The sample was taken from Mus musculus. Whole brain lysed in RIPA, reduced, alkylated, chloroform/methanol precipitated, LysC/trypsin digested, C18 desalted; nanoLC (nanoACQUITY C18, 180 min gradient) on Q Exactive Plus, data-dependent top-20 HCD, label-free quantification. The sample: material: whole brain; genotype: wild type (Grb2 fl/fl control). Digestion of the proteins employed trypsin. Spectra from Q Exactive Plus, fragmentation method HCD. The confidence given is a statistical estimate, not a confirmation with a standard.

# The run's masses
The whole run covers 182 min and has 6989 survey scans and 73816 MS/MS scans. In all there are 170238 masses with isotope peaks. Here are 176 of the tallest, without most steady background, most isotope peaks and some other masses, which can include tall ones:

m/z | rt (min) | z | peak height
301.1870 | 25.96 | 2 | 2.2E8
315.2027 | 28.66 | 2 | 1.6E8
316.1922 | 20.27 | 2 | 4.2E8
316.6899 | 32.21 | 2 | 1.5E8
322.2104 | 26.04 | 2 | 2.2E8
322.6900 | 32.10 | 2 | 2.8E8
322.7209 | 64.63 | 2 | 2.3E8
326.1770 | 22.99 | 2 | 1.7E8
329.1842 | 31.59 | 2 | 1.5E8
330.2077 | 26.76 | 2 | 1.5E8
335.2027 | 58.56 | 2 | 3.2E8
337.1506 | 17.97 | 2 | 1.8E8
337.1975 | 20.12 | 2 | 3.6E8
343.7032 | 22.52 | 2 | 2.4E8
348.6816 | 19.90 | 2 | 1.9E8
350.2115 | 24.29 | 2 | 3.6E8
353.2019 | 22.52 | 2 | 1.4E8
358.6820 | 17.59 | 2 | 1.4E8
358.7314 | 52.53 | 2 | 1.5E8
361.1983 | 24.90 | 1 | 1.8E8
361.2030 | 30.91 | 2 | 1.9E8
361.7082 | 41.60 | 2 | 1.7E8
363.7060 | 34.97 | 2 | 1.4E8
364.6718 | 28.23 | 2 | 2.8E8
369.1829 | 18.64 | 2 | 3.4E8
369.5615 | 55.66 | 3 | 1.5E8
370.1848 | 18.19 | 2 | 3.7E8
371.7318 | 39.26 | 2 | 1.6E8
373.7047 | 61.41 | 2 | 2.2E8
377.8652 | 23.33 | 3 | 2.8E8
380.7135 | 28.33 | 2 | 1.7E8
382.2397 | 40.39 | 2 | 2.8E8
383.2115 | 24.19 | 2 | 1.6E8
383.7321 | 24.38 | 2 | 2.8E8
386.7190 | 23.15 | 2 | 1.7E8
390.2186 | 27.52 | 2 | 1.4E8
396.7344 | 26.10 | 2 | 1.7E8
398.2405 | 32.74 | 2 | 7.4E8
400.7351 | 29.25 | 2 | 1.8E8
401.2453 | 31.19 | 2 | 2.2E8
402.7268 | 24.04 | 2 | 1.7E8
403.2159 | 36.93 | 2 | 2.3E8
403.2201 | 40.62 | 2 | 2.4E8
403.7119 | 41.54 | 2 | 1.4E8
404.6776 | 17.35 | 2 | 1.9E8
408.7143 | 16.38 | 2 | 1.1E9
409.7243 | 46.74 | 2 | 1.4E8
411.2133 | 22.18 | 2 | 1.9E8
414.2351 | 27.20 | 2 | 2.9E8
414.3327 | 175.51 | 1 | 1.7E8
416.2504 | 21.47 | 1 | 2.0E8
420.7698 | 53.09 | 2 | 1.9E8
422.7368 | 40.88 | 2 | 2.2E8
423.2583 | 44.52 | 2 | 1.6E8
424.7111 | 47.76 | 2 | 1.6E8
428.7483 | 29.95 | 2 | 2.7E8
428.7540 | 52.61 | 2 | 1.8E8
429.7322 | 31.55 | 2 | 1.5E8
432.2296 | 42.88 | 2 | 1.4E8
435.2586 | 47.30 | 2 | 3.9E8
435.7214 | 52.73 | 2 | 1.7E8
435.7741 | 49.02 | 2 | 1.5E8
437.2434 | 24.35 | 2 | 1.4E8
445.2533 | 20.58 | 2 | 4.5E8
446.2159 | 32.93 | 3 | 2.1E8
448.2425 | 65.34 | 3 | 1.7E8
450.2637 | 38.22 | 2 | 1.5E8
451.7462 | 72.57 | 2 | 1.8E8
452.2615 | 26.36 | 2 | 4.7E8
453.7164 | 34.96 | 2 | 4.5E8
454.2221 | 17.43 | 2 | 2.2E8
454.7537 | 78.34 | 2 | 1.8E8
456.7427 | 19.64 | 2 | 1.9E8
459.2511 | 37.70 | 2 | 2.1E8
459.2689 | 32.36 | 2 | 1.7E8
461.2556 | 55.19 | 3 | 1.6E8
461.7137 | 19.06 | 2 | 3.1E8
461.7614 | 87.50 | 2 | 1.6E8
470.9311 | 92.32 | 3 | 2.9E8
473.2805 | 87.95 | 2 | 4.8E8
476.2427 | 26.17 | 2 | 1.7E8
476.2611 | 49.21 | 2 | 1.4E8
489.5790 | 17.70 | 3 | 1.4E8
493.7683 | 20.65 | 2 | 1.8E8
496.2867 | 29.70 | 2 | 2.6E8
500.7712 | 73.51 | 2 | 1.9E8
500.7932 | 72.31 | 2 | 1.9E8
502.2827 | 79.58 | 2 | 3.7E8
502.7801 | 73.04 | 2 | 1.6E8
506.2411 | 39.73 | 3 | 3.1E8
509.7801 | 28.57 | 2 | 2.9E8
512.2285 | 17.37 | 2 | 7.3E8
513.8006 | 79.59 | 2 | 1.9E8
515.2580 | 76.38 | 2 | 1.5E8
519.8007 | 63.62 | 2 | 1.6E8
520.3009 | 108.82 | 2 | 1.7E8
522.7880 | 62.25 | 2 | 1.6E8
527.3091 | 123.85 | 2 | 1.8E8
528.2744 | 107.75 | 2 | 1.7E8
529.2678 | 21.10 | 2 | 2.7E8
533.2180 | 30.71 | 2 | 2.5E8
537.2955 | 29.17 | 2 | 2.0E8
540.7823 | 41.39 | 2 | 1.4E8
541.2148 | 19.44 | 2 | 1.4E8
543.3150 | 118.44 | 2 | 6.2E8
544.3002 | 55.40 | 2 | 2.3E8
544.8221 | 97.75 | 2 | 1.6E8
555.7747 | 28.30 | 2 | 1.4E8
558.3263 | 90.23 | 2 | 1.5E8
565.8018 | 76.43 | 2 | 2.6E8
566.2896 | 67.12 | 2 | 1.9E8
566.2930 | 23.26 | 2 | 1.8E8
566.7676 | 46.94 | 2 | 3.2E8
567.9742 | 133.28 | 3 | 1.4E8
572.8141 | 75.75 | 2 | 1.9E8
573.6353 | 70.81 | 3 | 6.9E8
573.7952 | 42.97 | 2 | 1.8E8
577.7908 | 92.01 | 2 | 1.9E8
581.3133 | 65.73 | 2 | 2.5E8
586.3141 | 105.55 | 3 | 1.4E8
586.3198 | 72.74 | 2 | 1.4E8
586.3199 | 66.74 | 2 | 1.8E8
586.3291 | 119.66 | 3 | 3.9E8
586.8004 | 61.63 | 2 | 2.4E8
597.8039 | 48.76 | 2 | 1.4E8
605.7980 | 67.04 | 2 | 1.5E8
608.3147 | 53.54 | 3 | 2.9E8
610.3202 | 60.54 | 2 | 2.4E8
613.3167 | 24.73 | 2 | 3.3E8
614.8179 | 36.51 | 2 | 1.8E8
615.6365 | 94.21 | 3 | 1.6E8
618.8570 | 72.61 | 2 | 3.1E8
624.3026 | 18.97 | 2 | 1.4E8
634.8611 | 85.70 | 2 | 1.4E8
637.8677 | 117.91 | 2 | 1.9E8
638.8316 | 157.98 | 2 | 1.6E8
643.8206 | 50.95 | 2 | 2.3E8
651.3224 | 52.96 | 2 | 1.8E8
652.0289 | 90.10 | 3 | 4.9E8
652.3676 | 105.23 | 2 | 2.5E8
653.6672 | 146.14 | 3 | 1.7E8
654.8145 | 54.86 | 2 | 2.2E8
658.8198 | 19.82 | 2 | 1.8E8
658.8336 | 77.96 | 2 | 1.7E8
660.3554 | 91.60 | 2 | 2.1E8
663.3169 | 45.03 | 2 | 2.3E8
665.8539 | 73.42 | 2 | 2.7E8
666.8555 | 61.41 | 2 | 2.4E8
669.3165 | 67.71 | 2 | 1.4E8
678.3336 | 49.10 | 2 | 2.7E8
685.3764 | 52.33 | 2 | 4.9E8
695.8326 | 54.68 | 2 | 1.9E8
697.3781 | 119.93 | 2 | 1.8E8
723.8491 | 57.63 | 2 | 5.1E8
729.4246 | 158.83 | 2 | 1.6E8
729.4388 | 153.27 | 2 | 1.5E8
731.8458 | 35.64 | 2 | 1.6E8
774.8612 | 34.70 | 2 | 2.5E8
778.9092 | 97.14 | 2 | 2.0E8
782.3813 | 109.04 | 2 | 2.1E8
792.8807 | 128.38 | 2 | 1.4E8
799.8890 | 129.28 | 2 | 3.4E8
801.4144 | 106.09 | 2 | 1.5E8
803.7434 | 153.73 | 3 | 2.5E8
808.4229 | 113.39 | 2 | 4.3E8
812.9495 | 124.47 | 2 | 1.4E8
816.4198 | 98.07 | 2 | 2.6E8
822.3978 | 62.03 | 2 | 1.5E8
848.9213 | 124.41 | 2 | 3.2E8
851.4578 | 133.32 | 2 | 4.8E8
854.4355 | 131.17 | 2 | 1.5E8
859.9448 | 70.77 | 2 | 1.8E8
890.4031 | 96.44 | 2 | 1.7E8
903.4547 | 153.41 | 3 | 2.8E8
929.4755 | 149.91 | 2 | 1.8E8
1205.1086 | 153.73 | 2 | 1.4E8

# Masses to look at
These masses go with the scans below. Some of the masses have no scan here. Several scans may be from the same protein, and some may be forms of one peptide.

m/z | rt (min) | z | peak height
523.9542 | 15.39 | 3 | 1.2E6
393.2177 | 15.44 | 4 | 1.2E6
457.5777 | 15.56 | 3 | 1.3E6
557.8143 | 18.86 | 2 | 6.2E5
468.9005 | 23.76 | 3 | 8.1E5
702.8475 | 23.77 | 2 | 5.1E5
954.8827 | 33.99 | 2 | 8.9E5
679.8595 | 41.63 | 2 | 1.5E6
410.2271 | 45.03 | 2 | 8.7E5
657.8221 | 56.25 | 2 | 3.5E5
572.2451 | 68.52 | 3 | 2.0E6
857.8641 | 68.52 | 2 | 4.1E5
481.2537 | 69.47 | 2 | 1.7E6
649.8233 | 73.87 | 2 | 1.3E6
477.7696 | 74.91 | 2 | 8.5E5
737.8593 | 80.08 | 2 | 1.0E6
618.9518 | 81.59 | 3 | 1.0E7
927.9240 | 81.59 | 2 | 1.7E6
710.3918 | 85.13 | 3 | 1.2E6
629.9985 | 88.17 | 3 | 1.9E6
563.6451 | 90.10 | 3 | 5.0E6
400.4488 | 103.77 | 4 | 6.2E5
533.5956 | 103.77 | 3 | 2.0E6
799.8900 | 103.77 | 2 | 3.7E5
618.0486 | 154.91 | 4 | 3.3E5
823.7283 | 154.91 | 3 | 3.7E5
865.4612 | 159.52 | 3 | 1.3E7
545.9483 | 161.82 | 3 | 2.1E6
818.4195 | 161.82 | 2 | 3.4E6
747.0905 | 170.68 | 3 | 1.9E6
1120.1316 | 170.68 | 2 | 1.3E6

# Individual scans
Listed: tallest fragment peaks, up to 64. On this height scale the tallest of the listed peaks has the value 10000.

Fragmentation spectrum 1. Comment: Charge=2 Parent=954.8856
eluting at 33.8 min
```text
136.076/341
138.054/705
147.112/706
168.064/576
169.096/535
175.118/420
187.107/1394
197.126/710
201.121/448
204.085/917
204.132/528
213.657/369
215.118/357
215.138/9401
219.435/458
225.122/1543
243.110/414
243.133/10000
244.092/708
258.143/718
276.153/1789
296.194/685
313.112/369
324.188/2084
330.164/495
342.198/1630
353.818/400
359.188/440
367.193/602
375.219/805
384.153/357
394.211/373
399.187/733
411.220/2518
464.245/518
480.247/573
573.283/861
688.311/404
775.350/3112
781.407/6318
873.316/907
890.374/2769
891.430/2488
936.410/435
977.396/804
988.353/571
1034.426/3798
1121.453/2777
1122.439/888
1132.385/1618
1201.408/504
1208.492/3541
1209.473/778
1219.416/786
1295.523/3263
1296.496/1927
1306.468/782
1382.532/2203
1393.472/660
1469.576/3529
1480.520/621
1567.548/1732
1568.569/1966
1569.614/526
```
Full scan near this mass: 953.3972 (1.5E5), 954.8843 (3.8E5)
Assignment: ELVSSSSSGSDSDS[Phospho]EVEK (95%)
From: Activated RNA polymerase II transcriptional coactivator p15 (Sub1, P11031)
Ions assigned:
mz,ion
147.112,y1
169.096,internal VS-H2O
187.107,internal VS
215.138,a2
225.122,b2-H2O
243.133,b2
258.143,y2-H2O
276.153,y2
324.188,b3-H2O
342.198,b3
375.219,y3
411.220,b4-H2O
573.283,y5-H3PO4
688.311,y6-H3PO4
775.350,y7-H3PO4
873.316,y7
890.374,y17++
977.396,y9-H3PO4
988.353,y8
1034.426,y10-H3PO4
1121.453,y11-H3PO4
1132.385,y10
1201.408,y11-H2O
1208.492,y12-H3PO4
1219.416,y11
1295.523,y13-H3PO4
1306.468,y12
1382.532,y14-H3PO4
1393.472,y13
1469.576,y15-H3PO4
1480.520,y14
1567.548,y15

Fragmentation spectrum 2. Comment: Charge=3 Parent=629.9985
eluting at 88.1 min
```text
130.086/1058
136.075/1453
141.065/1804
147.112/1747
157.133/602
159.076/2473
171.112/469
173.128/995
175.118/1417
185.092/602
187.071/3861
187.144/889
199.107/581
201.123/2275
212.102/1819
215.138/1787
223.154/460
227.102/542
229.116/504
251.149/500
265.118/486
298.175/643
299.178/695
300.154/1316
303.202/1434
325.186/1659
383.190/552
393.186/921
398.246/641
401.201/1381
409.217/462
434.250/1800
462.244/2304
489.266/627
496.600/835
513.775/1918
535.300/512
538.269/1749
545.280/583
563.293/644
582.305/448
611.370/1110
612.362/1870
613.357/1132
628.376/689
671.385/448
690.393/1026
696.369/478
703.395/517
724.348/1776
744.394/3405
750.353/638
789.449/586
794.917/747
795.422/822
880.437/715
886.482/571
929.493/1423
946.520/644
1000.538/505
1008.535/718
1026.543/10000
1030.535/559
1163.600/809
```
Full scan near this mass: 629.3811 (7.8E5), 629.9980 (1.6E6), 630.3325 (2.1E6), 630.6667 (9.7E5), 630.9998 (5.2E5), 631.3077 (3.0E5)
Assignment: GELTPNLHPPETIADGVK (99%)
From: Serine racemase (Srr, Q9QZX7)
Ions assigned:
mz,ion
130.086,y1-NH3
147.112,y1
159.076,a2
171.112,internal TP-CO
187.071,b2
187.144,internal LT-CO
199.107,internal TP
212.102,internal PN
215.138,internal LT
223.154,internal LH-CO
227.102,internal PE
251.149,internal LH
300.154,b3
303.202,y3
325.186,internal PNL
383.190,b4-H2O
401.201,b4
462.244,internal PNLH
489.266,y5
513.775,y10++
582.305,y11++
703.395,y7
744.394,y14++
794.917,y15++
795.422,y15++ isotope
929.493,y9
1008.535,y10-H2O
1026.543,y10
1163.600,y11

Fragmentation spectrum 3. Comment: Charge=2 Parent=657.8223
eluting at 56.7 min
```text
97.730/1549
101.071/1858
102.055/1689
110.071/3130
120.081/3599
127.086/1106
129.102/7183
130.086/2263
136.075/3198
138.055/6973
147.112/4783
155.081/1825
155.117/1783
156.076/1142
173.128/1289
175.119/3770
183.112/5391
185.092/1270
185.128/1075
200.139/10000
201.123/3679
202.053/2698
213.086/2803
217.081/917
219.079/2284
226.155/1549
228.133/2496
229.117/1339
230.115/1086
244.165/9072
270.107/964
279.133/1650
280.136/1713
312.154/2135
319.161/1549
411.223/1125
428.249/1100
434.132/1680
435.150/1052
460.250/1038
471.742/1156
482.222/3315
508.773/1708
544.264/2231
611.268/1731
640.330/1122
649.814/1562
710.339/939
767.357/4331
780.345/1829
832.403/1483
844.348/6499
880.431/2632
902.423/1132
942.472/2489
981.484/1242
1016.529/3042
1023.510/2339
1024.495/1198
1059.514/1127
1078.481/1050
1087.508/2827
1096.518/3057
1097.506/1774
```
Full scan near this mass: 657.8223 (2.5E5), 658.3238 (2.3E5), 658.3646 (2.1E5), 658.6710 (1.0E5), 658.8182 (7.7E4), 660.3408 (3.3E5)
Assignment: NLPDVVM[Oxidation]NGDPK (90%)
From: Cysteine desulfurase (Nfs1, Q9Z1J3)
Ions assigned:
mz,ion
129.102,y1-H2O
130.086,y1-NH3
147.112,y1
200.139,a2
226.155,y2-H2O
228.133,b2
244.165,y2
270.107,internal GDP
312.154,internal PDV
411.223,internal PDVV
434.132,internal M[Oxidation]NGD
1023.510,y10-CH4SO
1087.508,y10

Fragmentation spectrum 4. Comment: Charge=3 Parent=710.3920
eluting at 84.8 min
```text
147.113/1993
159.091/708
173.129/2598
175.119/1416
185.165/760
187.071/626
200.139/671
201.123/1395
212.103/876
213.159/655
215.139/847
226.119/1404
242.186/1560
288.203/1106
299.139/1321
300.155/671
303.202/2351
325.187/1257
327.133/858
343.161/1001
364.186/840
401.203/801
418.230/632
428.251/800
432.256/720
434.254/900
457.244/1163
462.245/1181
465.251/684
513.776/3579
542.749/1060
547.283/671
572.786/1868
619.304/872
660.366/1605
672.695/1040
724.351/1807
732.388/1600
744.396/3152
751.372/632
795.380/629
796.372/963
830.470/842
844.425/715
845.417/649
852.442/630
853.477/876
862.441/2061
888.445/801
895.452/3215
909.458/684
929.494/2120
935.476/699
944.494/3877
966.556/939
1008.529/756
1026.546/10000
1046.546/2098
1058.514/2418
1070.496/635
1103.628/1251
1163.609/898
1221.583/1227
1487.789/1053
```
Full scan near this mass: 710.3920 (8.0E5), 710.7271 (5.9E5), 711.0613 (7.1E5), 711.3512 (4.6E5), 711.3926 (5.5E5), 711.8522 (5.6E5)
Compared with scan 2, the neutral mass is about 241.18 Da heavier. Shared peaks include that scan's y1, y3, y9, y10, y10++, y11 and y14++. Moved by the same mass: that scan's b2 to 428.251 (b4 here).
Assignment: LKGELTPNLHPPETIADGVK (99%)
From: Serine racemase (Srr, Q9QZX7)
Ions assigned:
mz,ion
147.113,y1
187.071,internal GE
212.103,internal PN
215.139,internal LT
242.186,b2
300.155,internal GEL
303.202,y3
325.187,internal PNL
343.161,internal ADGV
401.203,y4-NH3
418.230,y4
428.251,b4
462.245,internal PNLH
465.251,y9++
513.776,y10++
672.695,y19+++
744.396,y14++
853.477,b8
929.494,y9
944.494,y18++
966.556,b9
1026.546,y10
1103.628,b10
1163.609,y11
1487.789,y14

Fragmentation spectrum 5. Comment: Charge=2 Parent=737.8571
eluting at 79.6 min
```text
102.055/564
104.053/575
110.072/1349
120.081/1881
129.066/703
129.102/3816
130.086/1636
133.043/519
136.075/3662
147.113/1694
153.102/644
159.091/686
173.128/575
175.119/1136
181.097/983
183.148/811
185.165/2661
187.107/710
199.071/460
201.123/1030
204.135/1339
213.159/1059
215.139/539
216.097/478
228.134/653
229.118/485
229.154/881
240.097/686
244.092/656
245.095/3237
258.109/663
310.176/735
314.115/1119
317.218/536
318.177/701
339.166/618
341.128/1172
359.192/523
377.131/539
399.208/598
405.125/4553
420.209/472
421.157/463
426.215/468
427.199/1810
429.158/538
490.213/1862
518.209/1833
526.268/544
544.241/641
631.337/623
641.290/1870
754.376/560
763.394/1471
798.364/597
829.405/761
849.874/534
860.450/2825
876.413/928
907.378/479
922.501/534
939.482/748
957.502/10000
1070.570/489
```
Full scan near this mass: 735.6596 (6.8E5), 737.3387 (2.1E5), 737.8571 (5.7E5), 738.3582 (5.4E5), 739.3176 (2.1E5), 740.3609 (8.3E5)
Assignment: PM[Oxidation]C[Carbamidomethyl]IPPPYADLGK (99%)
From: Non-selective voltage-gated ion channel VDAC2 (Vdac2, Q60930)
Ions assigned:
mz,ion
104.053,imm. M
129.102,y1-H2O
130.086,y1-NH3
133.043,imm. C(cam)
136.075,imm. Y
147.113,y1
181.097,b2-CH4SO
187.107,y2-NH3
201.123,internal DL-CO
204.135,y2
229.118,internal DL
245.095,b2
317.218,y3
341.128,b3-CH4SO
377.131,a3
405.125,b3
421.157,internal M[Oxidation]C[Carbamidomethyl]I
490.213,a4
518.209,b4
526.268,internal PPPYA
544.241,internal PPYAD
641.290,internal PPPYAD
763.394,y7
860.450,y8
957.502,y9

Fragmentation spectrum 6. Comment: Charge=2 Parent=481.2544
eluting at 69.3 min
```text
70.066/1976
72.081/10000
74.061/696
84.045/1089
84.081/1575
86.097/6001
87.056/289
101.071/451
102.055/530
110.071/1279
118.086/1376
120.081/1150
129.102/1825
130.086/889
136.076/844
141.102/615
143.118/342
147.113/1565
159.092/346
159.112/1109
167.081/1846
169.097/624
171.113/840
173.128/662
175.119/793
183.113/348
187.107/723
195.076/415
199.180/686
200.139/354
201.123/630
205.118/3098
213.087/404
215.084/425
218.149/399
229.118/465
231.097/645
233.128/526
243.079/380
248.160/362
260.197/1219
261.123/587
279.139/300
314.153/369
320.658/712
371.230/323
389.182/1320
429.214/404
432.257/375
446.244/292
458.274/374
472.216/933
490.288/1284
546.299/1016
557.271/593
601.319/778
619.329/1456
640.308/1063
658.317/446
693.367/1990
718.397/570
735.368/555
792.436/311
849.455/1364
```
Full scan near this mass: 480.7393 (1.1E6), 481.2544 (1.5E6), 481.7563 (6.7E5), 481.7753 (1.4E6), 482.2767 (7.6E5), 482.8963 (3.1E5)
Assignment: PAPYQTVSV (99%)
From: Serine racemase (Srr, Q9QZX7)
Ions assigned:
mz,ion
70.066,imm. P
72.081,imm. V
74.061,imm. T
84.045,imm. Q-NH3
101.071,imm. Q
118.086,y1
136.076,imm. Y
141.102,a2
169.097,b2
187.107,y2-H2O
205.118,y2
389.182,internal PYQ
429.214,b4
557.271,b5
640.308,b6-H2O
658.317,b6

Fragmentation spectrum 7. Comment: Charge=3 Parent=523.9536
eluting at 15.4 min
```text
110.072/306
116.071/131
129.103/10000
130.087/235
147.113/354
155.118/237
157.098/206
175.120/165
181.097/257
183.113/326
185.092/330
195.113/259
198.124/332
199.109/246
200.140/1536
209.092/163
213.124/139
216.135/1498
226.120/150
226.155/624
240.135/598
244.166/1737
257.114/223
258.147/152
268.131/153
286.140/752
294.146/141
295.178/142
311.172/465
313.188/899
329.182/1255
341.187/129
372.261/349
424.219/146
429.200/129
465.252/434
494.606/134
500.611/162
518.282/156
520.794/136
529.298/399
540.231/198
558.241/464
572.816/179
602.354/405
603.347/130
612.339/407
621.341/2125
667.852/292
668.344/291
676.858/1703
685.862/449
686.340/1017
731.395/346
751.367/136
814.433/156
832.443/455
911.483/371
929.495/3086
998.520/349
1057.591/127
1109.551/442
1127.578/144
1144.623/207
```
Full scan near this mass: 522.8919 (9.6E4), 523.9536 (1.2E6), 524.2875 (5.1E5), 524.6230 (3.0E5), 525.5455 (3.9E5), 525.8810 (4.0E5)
Assignment: AKEPSKPTETEKPK (99%)
From: Neurofilament heavy polypeptide (Nefh, P19246)
Ions assigned:
mz,ion
129.103,y1-H2O
130.087,y1-NH3
147.113,y1
157.098,internal PS-CO
181.097,internal PT-H2O
183.113,b2-NH3
185.092,internal PS
198.124,internal SK-H2O
199.109,internal PT
200.140,b2
216.135,internal SK
226.155,y2-H2O
240.135,internal KE-H2O
244.166,y2
258.147,internal KE
295.178,internal PSK-H2O
311.172,b3-H2O
313.188,internal PSK
329.182,b3
372.261,y3
429.200,internal PTET
465.252,y8++
518.282,precursor-NH3+++
529.298,y9++
558.241,internal PTETE
572.816,y10++
602.354,y5
612.339,y11-H2O++
621.341,y11++
676.858,y12-H2O++
685.862,y12++
686.340,internal PTETEK
731.395,y6
814.433,y7-H2O
832.443,y7
911.483,y8-H2O
929.495,y8
1057.591,y9
1144.623,y10

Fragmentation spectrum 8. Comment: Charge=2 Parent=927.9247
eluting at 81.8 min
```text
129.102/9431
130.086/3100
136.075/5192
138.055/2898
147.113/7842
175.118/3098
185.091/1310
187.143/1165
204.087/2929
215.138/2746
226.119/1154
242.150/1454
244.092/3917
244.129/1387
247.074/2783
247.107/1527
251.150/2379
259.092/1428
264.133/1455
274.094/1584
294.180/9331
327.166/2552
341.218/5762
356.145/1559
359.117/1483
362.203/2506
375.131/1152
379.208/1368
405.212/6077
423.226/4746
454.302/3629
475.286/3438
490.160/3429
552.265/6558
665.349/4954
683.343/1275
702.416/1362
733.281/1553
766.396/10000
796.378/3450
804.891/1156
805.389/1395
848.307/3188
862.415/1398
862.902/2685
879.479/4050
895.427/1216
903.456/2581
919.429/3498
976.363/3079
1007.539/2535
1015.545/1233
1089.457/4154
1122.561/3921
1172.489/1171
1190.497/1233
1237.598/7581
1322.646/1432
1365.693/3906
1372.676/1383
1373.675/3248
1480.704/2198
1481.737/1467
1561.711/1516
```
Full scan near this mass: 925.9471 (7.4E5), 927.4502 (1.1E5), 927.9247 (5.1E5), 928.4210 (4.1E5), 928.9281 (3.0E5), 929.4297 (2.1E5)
Assignment: MDQDKDDQITLEEFK (99%)
From: Hippocalcin-like protein 4 (Hpcal4, Q8BGZ1)
Ions assigned:
mz,ion
129.102,y1-H2O
130.086,y1-NH3
147.113,y1
187.143,internal IT-CO
215.138,internal IT
242.150,internal QI
244.092,internal DQ
244.129,internal DK
247.074,b2
259.092,internal EE
294.180,y2
359.117,internal DQD
375.131,b3
405.212,y3-H2O
423.226,y3
490.160,b4
552.265,y4
665.349,y5
683.343,y11++
733.281,b6
766.396,y6
796.378,y13-NH3++
804.891,y13++
805.389,y13++ isotope
848.307,b7
879.479,y7
976.363,b8
1007.539,y8
1089.457,b9
1122.561,y9
1172.489,b10-H2O
1190.497,b10
1237.598,y10
1365.693,y11
1480.704,y12

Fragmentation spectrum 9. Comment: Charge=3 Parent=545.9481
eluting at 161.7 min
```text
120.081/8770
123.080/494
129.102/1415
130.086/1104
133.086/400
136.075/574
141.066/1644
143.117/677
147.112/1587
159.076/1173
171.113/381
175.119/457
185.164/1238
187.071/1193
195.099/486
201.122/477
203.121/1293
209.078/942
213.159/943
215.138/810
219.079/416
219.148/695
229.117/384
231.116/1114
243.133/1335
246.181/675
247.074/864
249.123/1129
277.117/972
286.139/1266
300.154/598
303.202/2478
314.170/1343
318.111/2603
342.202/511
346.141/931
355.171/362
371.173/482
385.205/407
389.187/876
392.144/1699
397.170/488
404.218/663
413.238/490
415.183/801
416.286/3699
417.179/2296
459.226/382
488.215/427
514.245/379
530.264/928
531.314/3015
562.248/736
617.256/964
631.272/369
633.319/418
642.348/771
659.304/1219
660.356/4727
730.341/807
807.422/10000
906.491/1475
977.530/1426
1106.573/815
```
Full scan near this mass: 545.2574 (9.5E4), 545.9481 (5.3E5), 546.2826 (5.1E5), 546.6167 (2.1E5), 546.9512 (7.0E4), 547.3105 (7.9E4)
Assignment: ADMVIEAVFEDLGVK (99%)
From: Trifunctional enzyme subunit alpha, mitochondrial (Hadha, Q8BMS1)
Ions assigned:
mz,ion
120.081,imm. F
129.102,y1-H2O
130.086,y1-NH3
143.117,internal AV-CO
147.112,y1
159.076,a2
171.113,internal AV
185.164,internal VI-CO
187.071,b2
201.122,internal DL-CO
203.121,internal MV-CO
213.159,internal VI
215.138,internal IE-CO
219.079,internal DM-CO
229.117,internal DL
231.116,internal MV
243.133,internal IE
246.181,y2
247.074,internal DM
249.123,internal FE-CO
277.117,internal FE
286.139,internal DLG
300.154,internal EAV
303.202,y3
314.170,internal IEA
318.111,b3
342.202,internal VIE
346.141,internal DMV
385.205,internal DLGV
389.187,a4
392.144,internal FED
404.218,y7++
413.238,internal VIEA
415.183,internal EDLG
416.286,y4
417.179,b4
459.226,internal DMVI
530.264,b5
531.314,y5
642.348,y6-H2O
659.304,b6
660.356,y6
730.341,b7
807.422,y7
906.491,y8
977.530,y9
1106.573,y10

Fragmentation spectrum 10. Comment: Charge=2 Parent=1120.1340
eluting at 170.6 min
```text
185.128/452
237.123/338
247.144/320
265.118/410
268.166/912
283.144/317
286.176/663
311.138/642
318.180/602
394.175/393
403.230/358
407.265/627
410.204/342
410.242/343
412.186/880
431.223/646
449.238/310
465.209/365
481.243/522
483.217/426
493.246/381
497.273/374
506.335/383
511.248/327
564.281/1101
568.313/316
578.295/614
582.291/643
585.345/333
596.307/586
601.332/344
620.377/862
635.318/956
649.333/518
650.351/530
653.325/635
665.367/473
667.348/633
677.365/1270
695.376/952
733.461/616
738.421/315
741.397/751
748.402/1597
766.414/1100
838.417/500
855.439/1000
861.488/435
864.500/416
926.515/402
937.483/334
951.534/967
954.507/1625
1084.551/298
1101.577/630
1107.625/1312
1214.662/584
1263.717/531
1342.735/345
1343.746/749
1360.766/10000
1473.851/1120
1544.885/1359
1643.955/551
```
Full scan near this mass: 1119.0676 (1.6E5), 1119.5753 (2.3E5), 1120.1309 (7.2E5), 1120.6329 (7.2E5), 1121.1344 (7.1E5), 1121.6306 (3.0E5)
Assignment: ALTYFVALPGVGVSMLNVFLK (99%)
From: Cytochrome c oxidase subunit 6A1, mitochondrial (Cox6a1, P43024)
Ions assigned:
mz,ion
185.128,b2
237.123,internal TY-CO
247.144,internal FV
265.118,internal TY
268.166,b3-H2O
283.144,internal YF-CO
286.176,b3
311.138,internal YF
318.180,internal FVA
394.175,internal TYF-H2O
407.265,y3
410.242,internal PGVGV
412.186,internal TYF
449.238,b4
481.243,internal YFVA
497.273,internal PGVGVS
506.335,y4
568.313,a5
578.295,b5-H2O
596.307,b5
620.377,y5
677.365,b6-H2O
695.376,b6
733.461,y6
738.421,a7
748.402,b7-H2O
766.414,b7
861.488,b8-H2O
864.500,y7
951.534,y8
1107.625,y10
1263.717,y12
1343.746,y13-NH3
1360.766,y13
1473.851,y14
1544.885,y15
1643.955,y16

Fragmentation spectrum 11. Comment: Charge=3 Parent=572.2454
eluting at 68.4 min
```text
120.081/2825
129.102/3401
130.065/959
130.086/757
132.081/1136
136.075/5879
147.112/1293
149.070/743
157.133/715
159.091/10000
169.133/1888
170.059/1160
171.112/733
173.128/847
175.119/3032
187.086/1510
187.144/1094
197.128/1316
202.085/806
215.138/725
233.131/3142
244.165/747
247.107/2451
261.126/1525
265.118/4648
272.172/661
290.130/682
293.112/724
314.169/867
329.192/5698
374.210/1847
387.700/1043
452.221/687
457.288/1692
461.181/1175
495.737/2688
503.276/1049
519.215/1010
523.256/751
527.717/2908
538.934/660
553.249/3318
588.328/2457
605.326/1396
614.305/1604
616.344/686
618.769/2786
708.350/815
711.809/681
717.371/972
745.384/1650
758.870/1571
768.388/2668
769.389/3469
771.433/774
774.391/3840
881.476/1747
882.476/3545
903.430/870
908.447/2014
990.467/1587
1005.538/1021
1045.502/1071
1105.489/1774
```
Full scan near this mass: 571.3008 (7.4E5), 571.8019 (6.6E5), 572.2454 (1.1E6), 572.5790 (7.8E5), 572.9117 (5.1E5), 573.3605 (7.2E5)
Assignment: EYWMDSEGEMKPGR (99%)
From: Activated RNA polymerase II transcriptional coactivator p15 (Sub1, P11031)
Ions assigned:
mz,ion
136.075,imm. Y
159.091,imm. W
175.119,y1
265.118,a2
293.112,b2
329.192,y3
387.700,y7++
452.221,y8++
457.288,y4
461.181,b3-H2O
495.737,y9++
553.249,y10++
588.328,y5
618.769,y11++
711.809,y12++
717.371,y6
774.391,y7
903.430,y8
990.467,y9
1105.489,y10
Further peaks fit a co-eluting peptide: M[Oxidation]LLYTEVTR, 2+, precursor 571.30. Ions: b2 261.126, b3 374.210, y5 605.326, y6 768.388, y7 881.476

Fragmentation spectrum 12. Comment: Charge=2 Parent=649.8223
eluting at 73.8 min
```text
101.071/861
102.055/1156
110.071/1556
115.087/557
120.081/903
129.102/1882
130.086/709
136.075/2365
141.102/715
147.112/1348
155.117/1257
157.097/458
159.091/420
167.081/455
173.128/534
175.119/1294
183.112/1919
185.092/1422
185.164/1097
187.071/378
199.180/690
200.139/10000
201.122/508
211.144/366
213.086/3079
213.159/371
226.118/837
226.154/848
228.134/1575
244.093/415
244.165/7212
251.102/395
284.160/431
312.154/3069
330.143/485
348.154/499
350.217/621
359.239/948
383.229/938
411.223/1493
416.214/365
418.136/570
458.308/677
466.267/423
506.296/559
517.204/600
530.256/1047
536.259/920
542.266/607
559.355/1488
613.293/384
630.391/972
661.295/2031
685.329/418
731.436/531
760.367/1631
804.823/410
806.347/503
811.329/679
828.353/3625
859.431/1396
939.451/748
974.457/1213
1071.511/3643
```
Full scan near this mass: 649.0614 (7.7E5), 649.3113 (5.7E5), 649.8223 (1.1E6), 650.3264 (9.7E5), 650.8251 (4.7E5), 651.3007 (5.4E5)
Compared with scan 3, this peptide measures about 16.00 Da lighter. Recurring here: scan 3's b2, y1 and y2. Shifted by that mass: that scan's y10 to 1071.511.
Assignment: NLPDVVMNGDPK (99%)
From: Cysteine desulfurase (Nfs1, Q9Z1J3)
Ions assigned:
mz,ion
129.102,y1-H2O
130.086,y1-NH3
147.112,y1
185.092,internal PD-CO
200.139,a2
211.144,internal LP
213.086,internal PD
226.154,y2-H2O
228.134,b2
244.165,y2
312.154,internal PDV
411.223,internal PDVV
416.214,y4
418.136,internal MNGD
530.256,y5
536.259,y10++
542.266,internal PDVVM
661.295,y6
760.367,y7
859.431,y8
974.457,y9
1071.511,y10

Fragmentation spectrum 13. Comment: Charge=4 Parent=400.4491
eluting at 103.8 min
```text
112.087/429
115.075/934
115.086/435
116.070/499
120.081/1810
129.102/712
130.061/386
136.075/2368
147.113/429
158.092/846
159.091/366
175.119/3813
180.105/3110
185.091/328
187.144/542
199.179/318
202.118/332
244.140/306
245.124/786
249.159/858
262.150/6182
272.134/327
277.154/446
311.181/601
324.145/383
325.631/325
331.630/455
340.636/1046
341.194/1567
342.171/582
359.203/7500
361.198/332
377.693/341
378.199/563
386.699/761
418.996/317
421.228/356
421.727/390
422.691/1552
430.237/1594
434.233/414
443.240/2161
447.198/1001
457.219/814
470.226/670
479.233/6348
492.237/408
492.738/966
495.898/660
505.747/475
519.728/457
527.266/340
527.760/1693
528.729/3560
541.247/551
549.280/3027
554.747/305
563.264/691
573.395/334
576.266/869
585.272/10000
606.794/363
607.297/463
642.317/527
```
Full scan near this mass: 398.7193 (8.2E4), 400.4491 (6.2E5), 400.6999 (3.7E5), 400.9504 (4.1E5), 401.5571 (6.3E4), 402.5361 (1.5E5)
Assignment: LYTLVLTDPDAPSR, carrying a calcium ion in place of two protons (+37.947 Da) at an undetermined site (90%)
From: Phosphatidylethanolamine-binding protein 1 (Pebp1, P70296)
Ions assigned:
mz,ion
112.087,imm. R-NH3
136.075,imm. Y
158.092,y1-NH3
175.119,y1
180.105,y3++
244.140,y2-H2O
245.124,y2-NH3
249.159,a2
262.150,y2
277.154,b2
341.194,y3-H2O
342.171,y3-NH3
359.203,y3
378.199,b3
430.237,y4
554.747,y10++
642.317,y6

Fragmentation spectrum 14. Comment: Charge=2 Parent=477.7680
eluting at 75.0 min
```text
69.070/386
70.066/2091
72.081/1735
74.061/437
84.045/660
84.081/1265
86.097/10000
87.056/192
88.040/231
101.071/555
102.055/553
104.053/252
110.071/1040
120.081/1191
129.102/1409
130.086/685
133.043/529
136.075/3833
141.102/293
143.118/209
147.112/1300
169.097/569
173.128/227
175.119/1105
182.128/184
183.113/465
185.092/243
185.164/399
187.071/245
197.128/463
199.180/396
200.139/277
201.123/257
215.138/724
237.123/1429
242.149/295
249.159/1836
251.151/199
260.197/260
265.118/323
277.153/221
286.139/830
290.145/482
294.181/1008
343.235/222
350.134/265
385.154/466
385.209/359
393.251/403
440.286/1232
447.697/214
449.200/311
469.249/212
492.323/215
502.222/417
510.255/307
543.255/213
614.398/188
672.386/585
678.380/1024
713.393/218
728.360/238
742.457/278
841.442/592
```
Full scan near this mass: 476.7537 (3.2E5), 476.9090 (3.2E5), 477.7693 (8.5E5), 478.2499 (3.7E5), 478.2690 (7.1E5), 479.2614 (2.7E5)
Assignment: IYGEVVFK (99%)
From: Neurexin-3 (Nrxn3, Q6P9K9)
Ions assigned:
mz,ion
72.081,imm. V
84.045,imm. E-H2O
84.081,imm. K-NH3
86.097,imm. L/I
102.055,imm. E
120.081,imm. F
129.102,y1-H2O
130.086,y1-NH3
136.075,imm. Y
147.112,y1
187.071,internal GE
249.159,a2
277.153,b2
286.139,internal GEV
294.181,y2
350.134,internal YGE
385.209,internal GEVV
393.251,y3
449.200,internal YGEV
469.249,precursor-NH3++
492.323,y4
678.380,y6
841.442,y7

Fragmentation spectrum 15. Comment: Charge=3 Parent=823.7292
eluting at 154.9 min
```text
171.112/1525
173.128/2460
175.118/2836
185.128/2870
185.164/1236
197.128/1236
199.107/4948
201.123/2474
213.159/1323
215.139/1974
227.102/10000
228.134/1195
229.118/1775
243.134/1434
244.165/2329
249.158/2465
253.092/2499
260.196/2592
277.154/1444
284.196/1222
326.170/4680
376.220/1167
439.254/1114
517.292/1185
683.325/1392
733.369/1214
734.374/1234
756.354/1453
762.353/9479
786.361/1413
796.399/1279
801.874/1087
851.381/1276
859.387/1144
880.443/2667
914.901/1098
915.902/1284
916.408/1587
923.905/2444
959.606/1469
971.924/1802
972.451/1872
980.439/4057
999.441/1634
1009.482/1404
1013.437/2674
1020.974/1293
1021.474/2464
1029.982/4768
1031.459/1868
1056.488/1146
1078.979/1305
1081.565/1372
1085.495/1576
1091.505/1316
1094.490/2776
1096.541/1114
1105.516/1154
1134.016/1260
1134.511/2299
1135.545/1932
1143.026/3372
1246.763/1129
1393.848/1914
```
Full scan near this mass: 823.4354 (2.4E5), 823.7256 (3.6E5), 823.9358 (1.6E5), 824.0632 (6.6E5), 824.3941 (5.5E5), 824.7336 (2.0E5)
Assignment: LAPEVLEDLVQNTEFSEQELK plus a calcium ion in place of two protons (+37.947 Da), site not determined (90%)
From: Hippocalcin-like protein 4 (Hpcal4, Q8BGZ1)
Ions assigned:
mz,ion
185.128,b2
260.196,y2
326.170,internal PEV
439.254,internal PEVL
517.292,y4
733.369,y6
762.353,y19+++
859.387,y14++
880.443,y7
914.901,y15-H2O++
923.905,y15++
971.924,y16-NH3++
980.439,y16++
1009.482,y8
1020.974,y17-H2O++
1021.474,y17-NH3++
1029.982,y17++
1085.495,y18-H2O++
1094.490,y18++
1134.016,y19-H2O++
1134.511,y19-NH3++
1143.026,y19++

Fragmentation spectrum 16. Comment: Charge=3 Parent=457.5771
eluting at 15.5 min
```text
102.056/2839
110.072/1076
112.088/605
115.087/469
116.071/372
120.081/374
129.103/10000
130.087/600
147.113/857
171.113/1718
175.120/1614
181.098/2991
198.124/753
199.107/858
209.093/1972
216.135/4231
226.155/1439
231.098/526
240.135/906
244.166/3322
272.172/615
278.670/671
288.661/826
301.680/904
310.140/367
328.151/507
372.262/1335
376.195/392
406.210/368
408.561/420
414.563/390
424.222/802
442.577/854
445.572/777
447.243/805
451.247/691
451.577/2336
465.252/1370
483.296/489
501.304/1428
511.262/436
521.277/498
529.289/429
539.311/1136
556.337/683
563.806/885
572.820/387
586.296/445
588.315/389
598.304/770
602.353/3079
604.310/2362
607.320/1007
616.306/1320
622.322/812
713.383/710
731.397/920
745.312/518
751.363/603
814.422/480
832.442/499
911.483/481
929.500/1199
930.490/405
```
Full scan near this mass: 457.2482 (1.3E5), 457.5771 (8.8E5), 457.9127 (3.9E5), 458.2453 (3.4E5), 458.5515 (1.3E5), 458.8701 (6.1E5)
Compared with scan 7, the neutral mass is about 199.13 Da lighter. Shared peaks include scan 7's y2, y3, y5, y6, y7, y8, y8++ and y10++.
Assignment: EPSKPTETEKPK (99%)
From: Neurofilament heavy polypeptide (Nefh, P19246)
Ions assigned:
mz,ion
102.056,a1
129.103,y1-H2O
130.087,y1-NH3
147.113,y1
198.124,internal SK-H2O
199.107,a2
209.093,b2-H2O
216.135,internal SK
226.155,y2-H2O
231.098,internal TE
244.166,y2
301.680,y5++
310.140,internal PTE-H2O
328.151,internal PTE
372.262,y3
414.563,y11+++
424.222,b4-H2O
451.577,precursor-H2O+++
465.252,y8++
483.296,y4-H2O
501.304,y4
521.277,b5-H2O
563.806,y10-H2O++
572.820,y10++
602.353,y5
622.322,b6-H2O
713.383,y6-H2O
731.397,y6
751.363,b7-H2O
832.442,y7
911.483,y8-H2O
929.500,y8

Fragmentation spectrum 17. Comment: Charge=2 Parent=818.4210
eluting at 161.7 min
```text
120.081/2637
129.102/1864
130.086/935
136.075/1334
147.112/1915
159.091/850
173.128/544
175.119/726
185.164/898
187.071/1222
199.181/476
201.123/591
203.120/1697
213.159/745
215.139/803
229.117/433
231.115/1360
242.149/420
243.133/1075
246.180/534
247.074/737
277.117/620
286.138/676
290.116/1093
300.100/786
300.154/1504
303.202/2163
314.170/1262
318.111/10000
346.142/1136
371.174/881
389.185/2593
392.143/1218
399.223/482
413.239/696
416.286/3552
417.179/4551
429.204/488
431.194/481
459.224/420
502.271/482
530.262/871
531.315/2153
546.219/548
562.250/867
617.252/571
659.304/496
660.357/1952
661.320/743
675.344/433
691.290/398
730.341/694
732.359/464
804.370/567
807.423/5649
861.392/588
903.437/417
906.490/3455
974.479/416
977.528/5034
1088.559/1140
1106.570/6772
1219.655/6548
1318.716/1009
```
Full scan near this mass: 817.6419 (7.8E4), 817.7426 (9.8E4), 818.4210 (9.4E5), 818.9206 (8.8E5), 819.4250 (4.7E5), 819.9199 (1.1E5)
Same neutral mass as scan 9, in a different charge state and at about the same time. Shared peaks include scan 9's y3, y4, y5, y6, y7, y8, y9 and y10.
Assignment: ADMVIEAVFEDLGVK (99%)
From: Trifunctional enzyme subunit alpha, mitochondrial (Hadha, Q8BMS1)
Ions assigned:
mz,ion
120.081,imm. F
129.102,y1-H2O
130.086,y1-NH3
147.112,y1
185.164,internal VI-CO
187.071,b2
201.123,internal DL-CO
203.120,internal MV-CO
213.159,internal VI
215.139,internal IE-CO
229.117,internal DL
231.115,internal MV
243.133,internal IE
246.180,y2
247.074,internal DM
277.117,internal FE
286.138,internal DLG
290.116,a3
300.100,b3-H2O
300.154,internal EAV
303.202,y3
314.170,internal IEA
318.111,b3
346.142,internal DMV
389.185,a4
392.143,internal FED
413.239,internal VIEA
416.286,y4
417.179,b4
459.224,internal DMVI
502.271,a5
530.262,b5
531.315,y5
659.304,b6
660.357,y6
730.341,b7
807.423,y7
906.490,y8
977.528,y9
1088.559,y10-H2O
1106.570,y10
1219.655,y11
1318.716,y12

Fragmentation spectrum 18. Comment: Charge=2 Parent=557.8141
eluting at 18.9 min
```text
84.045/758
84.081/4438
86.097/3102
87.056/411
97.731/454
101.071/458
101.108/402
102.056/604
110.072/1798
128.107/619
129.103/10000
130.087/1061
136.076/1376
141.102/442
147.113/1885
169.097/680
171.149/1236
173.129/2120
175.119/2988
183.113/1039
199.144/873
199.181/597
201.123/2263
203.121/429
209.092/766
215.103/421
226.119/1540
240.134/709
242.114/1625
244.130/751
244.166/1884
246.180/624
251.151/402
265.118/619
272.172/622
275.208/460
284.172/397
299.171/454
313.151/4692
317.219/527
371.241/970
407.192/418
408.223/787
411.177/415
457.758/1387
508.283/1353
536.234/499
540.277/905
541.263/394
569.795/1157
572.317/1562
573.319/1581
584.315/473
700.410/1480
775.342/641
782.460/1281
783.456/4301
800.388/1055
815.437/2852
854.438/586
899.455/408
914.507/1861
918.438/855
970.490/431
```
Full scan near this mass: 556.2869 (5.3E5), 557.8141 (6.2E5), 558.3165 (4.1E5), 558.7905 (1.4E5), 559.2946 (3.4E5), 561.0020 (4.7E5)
Assignment: VTVDSNKPVR (99%)
From: STE20-like serine/threonine-protein kinase (Slk, O54988)
Ions assigned:
mz,ion
84.081,imm. K-NH3
87.056,imm. N
101.108,imm. K
173.129,a2
175.119,y1
183.113,b2-H2O
201.123,b2
371.241,y3
408.223,y7++
457.758,y8++
508.283,y9++
700.410,y6
815.437,y7
914.507,y8

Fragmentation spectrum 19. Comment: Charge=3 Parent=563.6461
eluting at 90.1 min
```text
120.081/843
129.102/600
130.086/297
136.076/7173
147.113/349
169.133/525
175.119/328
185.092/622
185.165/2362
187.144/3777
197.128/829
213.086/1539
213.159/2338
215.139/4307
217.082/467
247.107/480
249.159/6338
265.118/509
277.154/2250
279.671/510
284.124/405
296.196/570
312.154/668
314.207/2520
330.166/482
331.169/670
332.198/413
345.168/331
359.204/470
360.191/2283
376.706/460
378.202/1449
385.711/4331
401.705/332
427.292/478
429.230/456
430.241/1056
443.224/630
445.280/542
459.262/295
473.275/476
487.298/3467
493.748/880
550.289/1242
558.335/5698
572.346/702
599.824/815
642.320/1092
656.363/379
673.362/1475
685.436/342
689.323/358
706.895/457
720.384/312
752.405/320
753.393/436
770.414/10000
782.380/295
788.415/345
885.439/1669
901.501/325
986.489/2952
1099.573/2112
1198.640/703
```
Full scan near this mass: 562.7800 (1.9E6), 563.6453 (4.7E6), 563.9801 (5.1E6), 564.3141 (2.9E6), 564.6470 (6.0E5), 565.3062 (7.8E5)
Compared with scan 13, the neutral mass is about 90.15 Da heavier. The peaks in common include that scan's b2 and b3. Moved by the same mass, divided by the ion's charge: scan 13's y10++ to 599.824 (y11++ here).
Assignment: LYTLVLTDPDAPSRK (99%)
From: Phosphatidylethanolamine-binding protein 1 (Pebp1, P70296)
Ions assigned:
mz,ion
129.102,y1-H2O
130.086,y1-NH3
136.076,imm. Y
147.113,y1
185.092,internal PS
185.165,internal LV-CO
187.144,internal TL-CO
197.128,internal TL-H2O
213.086,internal DP
213.159,internal LV
215.139,internal TL
217.082,internal TD
247.107,internal YT-H2O
249.159,a2
265.118,internal YT
277.154,b2
279.671,y5++
284.124,internal PDA
296.196,internal TLV-H2O
312.154,internal LTD-H2O
314.207,internal TLV
330.166,internal LTD
360.191,b3-H2O
376.706,y7-H2O++
378.202,b3
385.711,y7++
427.292,internal TLVL
429.230,internal VLTD
443.224,y8++
473.275,b4-H2O
487.298,y4
493.748,y9++
550.289,y10++
558.335,y5
572.346,b5-H2O
599.824,y11++
656.363,y12++
673.362,y6
706.895,y13++
752.405,y7-H2O
753.393,y7-NH3
770.414,y7
788.415,y14++
885.439,y8
901.501,b8-H2O
986.489,y9
1099.573,y10
1198.640,y11

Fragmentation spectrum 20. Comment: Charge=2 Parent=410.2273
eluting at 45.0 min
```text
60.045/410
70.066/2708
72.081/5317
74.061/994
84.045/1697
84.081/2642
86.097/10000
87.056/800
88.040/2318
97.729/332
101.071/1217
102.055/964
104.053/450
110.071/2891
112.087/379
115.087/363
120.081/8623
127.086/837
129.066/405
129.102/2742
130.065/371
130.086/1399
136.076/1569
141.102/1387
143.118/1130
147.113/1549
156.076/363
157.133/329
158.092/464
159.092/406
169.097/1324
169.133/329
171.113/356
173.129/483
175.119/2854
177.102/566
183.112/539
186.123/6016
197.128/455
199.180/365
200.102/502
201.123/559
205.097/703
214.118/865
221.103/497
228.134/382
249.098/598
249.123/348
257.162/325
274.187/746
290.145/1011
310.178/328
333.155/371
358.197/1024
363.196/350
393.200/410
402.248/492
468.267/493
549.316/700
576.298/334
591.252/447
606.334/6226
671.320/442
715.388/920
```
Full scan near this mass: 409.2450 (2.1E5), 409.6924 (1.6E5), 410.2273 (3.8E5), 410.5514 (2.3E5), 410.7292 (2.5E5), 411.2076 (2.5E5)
Assignment: NVGFQVR (99%)
From: ATP-dependent RNA helicase DHX30 (Dhx30, Q99PU8)
Ions assigned:
mz,ion
72.081,imm. V
84.045,imm. Q-NH3
87.056,a1
101.071,imm. Q
112.087,imm. R-NH3
120.081,imm. F
158.092,y1-NH3
175.119,y1
186.123,a2
214.118,b2
257.162,y2-NH3
274.187,y2
333.155,internal GFQ
402.248,y3
549.316,y4
606.334,y5

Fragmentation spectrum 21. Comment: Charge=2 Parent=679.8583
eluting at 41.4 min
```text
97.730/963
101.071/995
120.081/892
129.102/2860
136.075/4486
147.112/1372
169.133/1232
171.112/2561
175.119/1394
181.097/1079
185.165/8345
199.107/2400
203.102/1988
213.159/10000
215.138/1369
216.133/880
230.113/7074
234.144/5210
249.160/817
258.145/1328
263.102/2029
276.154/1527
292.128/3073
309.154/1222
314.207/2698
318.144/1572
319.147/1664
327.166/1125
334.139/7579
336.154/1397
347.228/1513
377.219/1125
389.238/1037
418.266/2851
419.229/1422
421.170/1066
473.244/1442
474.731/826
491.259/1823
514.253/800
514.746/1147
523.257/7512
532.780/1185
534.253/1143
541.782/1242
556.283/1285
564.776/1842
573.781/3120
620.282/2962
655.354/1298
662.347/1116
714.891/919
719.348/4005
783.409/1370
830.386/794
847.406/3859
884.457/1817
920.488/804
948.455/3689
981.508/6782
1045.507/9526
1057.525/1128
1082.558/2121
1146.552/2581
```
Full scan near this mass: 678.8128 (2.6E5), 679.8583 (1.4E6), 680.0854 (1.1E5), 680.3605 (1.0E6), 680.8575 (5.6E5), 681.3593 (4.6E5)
Assignment: VLTPTQVM[Oxidation]NRPS (99%)
From: Phosphatidylethanolamine-binding protein 1 (Pebp1, P70296)
Ions assigned:
mz,ion
101.071,imm. Q
171.112,internal TP-CO
181.097,internal TP-H2O
185.165,a2
199.107,internal TP
203.102,y2
213.159,b2
215.138,internal LT
230.113,internal TQ
309.154,internal PTQ-H2O
314.207,b3
327.166,internal PTQ
473.244,y4
474.731,y8++
491.259,y9-CH4SO++
514.253,y9-H2O++
514.746,y9-NH3++
523.257,y9++
541.782,y10-CH4SO++
556.283,y5-CH4SO
564.776,y10-H2O++
573.781,y10++
620.282,y5
655.354,y6-CH4SO
719.348,y6
783.409,y7-CH4SO
830.386,y7-NH3
847.406,y7
884.457,y8-CH4SO
948.455,y8
981.508,y9-CH4SO
1045.507,y9
1082.558,y10-CH4SO
1146.552,y10

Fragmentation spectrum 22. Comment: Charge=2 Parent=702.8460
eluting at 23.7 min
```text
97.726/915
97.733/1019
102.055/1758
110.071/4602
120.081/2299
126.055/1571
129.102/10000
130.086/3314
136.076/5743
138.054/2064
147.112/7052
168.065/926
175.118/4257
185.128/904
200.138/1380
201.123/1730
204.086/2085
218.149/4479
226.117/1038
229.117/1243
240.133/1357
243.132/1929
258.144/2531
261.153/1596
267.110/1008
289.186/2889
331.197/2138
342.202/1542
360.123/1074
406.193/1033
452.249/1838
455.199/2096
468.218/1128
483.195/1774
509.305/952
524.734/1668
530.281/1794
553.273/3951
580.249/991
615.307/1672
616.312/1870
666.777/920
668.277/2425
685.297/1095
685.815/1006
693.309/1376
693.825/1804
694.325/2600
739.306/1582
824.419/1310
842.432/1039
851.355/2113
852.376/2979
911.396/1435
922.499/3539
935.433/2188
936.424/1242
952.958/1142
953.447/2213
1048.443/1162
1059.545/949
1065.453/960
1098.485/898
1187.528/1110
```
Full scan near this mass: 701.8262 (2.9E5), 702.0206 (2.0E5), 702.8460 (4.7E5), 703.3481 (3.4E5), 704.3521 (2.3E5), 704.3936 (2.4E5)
Assignment: SSGNHGQALTYAAK (99%)
From: Serine racemase (Srr, Q9QZX7)
Ions assigned:
mz,ion
110.071,imm. H
129.102,y1-H2O
130.086,y1-NH3
136.076,imm. Y
147.112,y1
185.128,internal AL
200.138,y2-H2O
201.123,y2-NH3
218.149,y2
289.186,y3
452.249,y4
455.199,a5
468.218,b10-H2O++
483.195,b5
530.281,y10++
668.277,b7
694.325,precursor-NH3++
739.306,b8
922.499,y9
935.433,b10-H2O
936.424,b10-NH3
953.447,b10
1059.545,y10
1098.485,b11-H2O
1187.528,b12

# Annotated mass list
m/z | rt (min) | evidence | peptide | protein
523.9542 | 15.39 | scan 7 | AKEPSKPTETEKPK | Nefh
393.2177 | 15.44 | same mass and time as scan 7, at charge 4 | AKEPSKPTETEKPK | Nefh
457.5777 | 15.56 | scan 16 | EPSKPTETEKPK | Nefh
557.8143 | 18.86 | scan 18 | VTVDSNKPVR | Slk
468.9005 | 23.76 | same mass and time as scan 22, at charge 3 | SSGNHGQALTYAAK | Srr
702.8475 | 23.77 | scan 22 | SSGNHGQALTYAAK | Srr
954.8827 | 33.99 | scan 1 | ELVSSSSSGSDSDS[Phospho]EVEK | Sub1
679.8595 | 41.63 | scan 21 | VLTPTQVM[Oxidation]NRPS | Pebp1
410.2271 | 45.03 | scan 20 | NVGFQVR | Dhx30
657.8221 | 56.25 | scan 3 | NLPDVVM[Oxidation]NGDPK | Nfs1
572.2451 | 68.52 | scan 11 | EYWMDSEGEMKPGR | Sub1
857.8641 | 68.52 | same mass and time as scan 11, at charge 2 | EYWMDSEGEMKPGR | Sub1
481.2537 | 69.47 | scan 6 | PAPYQTVSV | Srr
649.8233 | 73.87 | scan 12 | NLPDVVMNGDPK | Nfs1
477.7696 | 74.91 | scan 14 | IYGEVVFK | Nrxn3
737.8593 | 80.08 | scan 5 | PM[Oxidation]C[Carbamidomethyl]IPPPYADLGK | Vdac2
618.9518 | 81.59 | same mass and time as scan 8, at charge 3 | MDQDKDDQITLEEFK | Hpcal4
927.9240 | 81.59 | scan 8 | MDQDKDDQITLEEFK | Hpcal4
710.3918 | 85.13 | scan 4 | LKGELTPNLHPPETIADGVK | Srr
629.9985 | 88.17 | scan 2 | GELTPNLHPPETIADGVK | Srr
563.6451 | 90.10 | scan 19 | LYTLVLTDPDAPSRK | Pebp1
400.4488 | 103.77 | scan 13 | LYTLVLTDPDAPSR plus a calcium ion in place of two protons (+37.947 Da), site not determined | Pebp1
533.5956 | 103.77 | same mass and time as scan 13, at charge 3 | LYTLVLTDPDAPSR plus a calcium ion in place of two protons (+37.947 Da), site not determined | Pebp1
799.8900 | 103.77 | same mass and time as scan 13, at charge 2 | LYTLVLTDPDAPSR, carrying a calcium ion in place of two protons (+37.947 Da) at an undetermined site | Pebp1
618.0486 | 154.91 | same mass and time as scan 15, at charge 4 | LAPEVLEDLVQNTEFSEQELK plus a calcium ion in place of two protons (+37.947 Da), site not determined | Hpcal4
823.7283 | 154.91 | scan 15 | LAPEVLEDLVQNTEFSEQELK plus a calcium ion in place of two protons (+37.947 Da), site not determined | Hpcal4
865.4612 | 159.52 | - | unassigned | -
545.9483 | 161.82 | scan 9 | ADMVIEAVFEDLGVK | Hadha
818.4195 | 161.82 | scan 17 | ADMVIEAVFEDLGVK | Hadha
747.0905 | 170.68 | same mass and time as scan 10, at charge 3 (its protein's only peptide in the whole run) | ALTYFVALPGVGVSMLNVFLK | Cox6a1 (rests on one peptide)
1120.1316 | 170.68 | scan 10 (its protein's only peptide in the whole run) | ALTYFVALPGVGVSMLNVFLK | Cox6a1 (rests on one peptide)

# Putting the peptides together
- Scans 1 and 11: 2 peptides of Activated RNA polymerase II transcriptional coactivator p15 (Sub1, P11031). These scans cover residues 6-23 and 87-100 of its 127 residues.
- Scans 2, 4, 6 and 22: 4 peptides of Serine racemase (Srr, Q9QZX7). These scans cover residues 83-96, 222-241 and 331-339 of its 339 residues.
- Scans 7 and 16: 2 peptides of Neurofilament heavy polypeptide (Nefh, P19246). These scans cover residues 997-1010 of its 1090 residues.
- Scans 8 and 15: 2 peptides of Hippocalcin-like protein 4 (Hpcal4, Q8BGZ1). These scans cover residues 8-28 and 158-172 of its 191 residues.
- Scans 13, 19 and 21: 3 peptides of Phosphatidylethanolamine-binding protein 1 (Pebp1, P70296). These scans cover residues 40-51 and 63-77 of its 187 residues.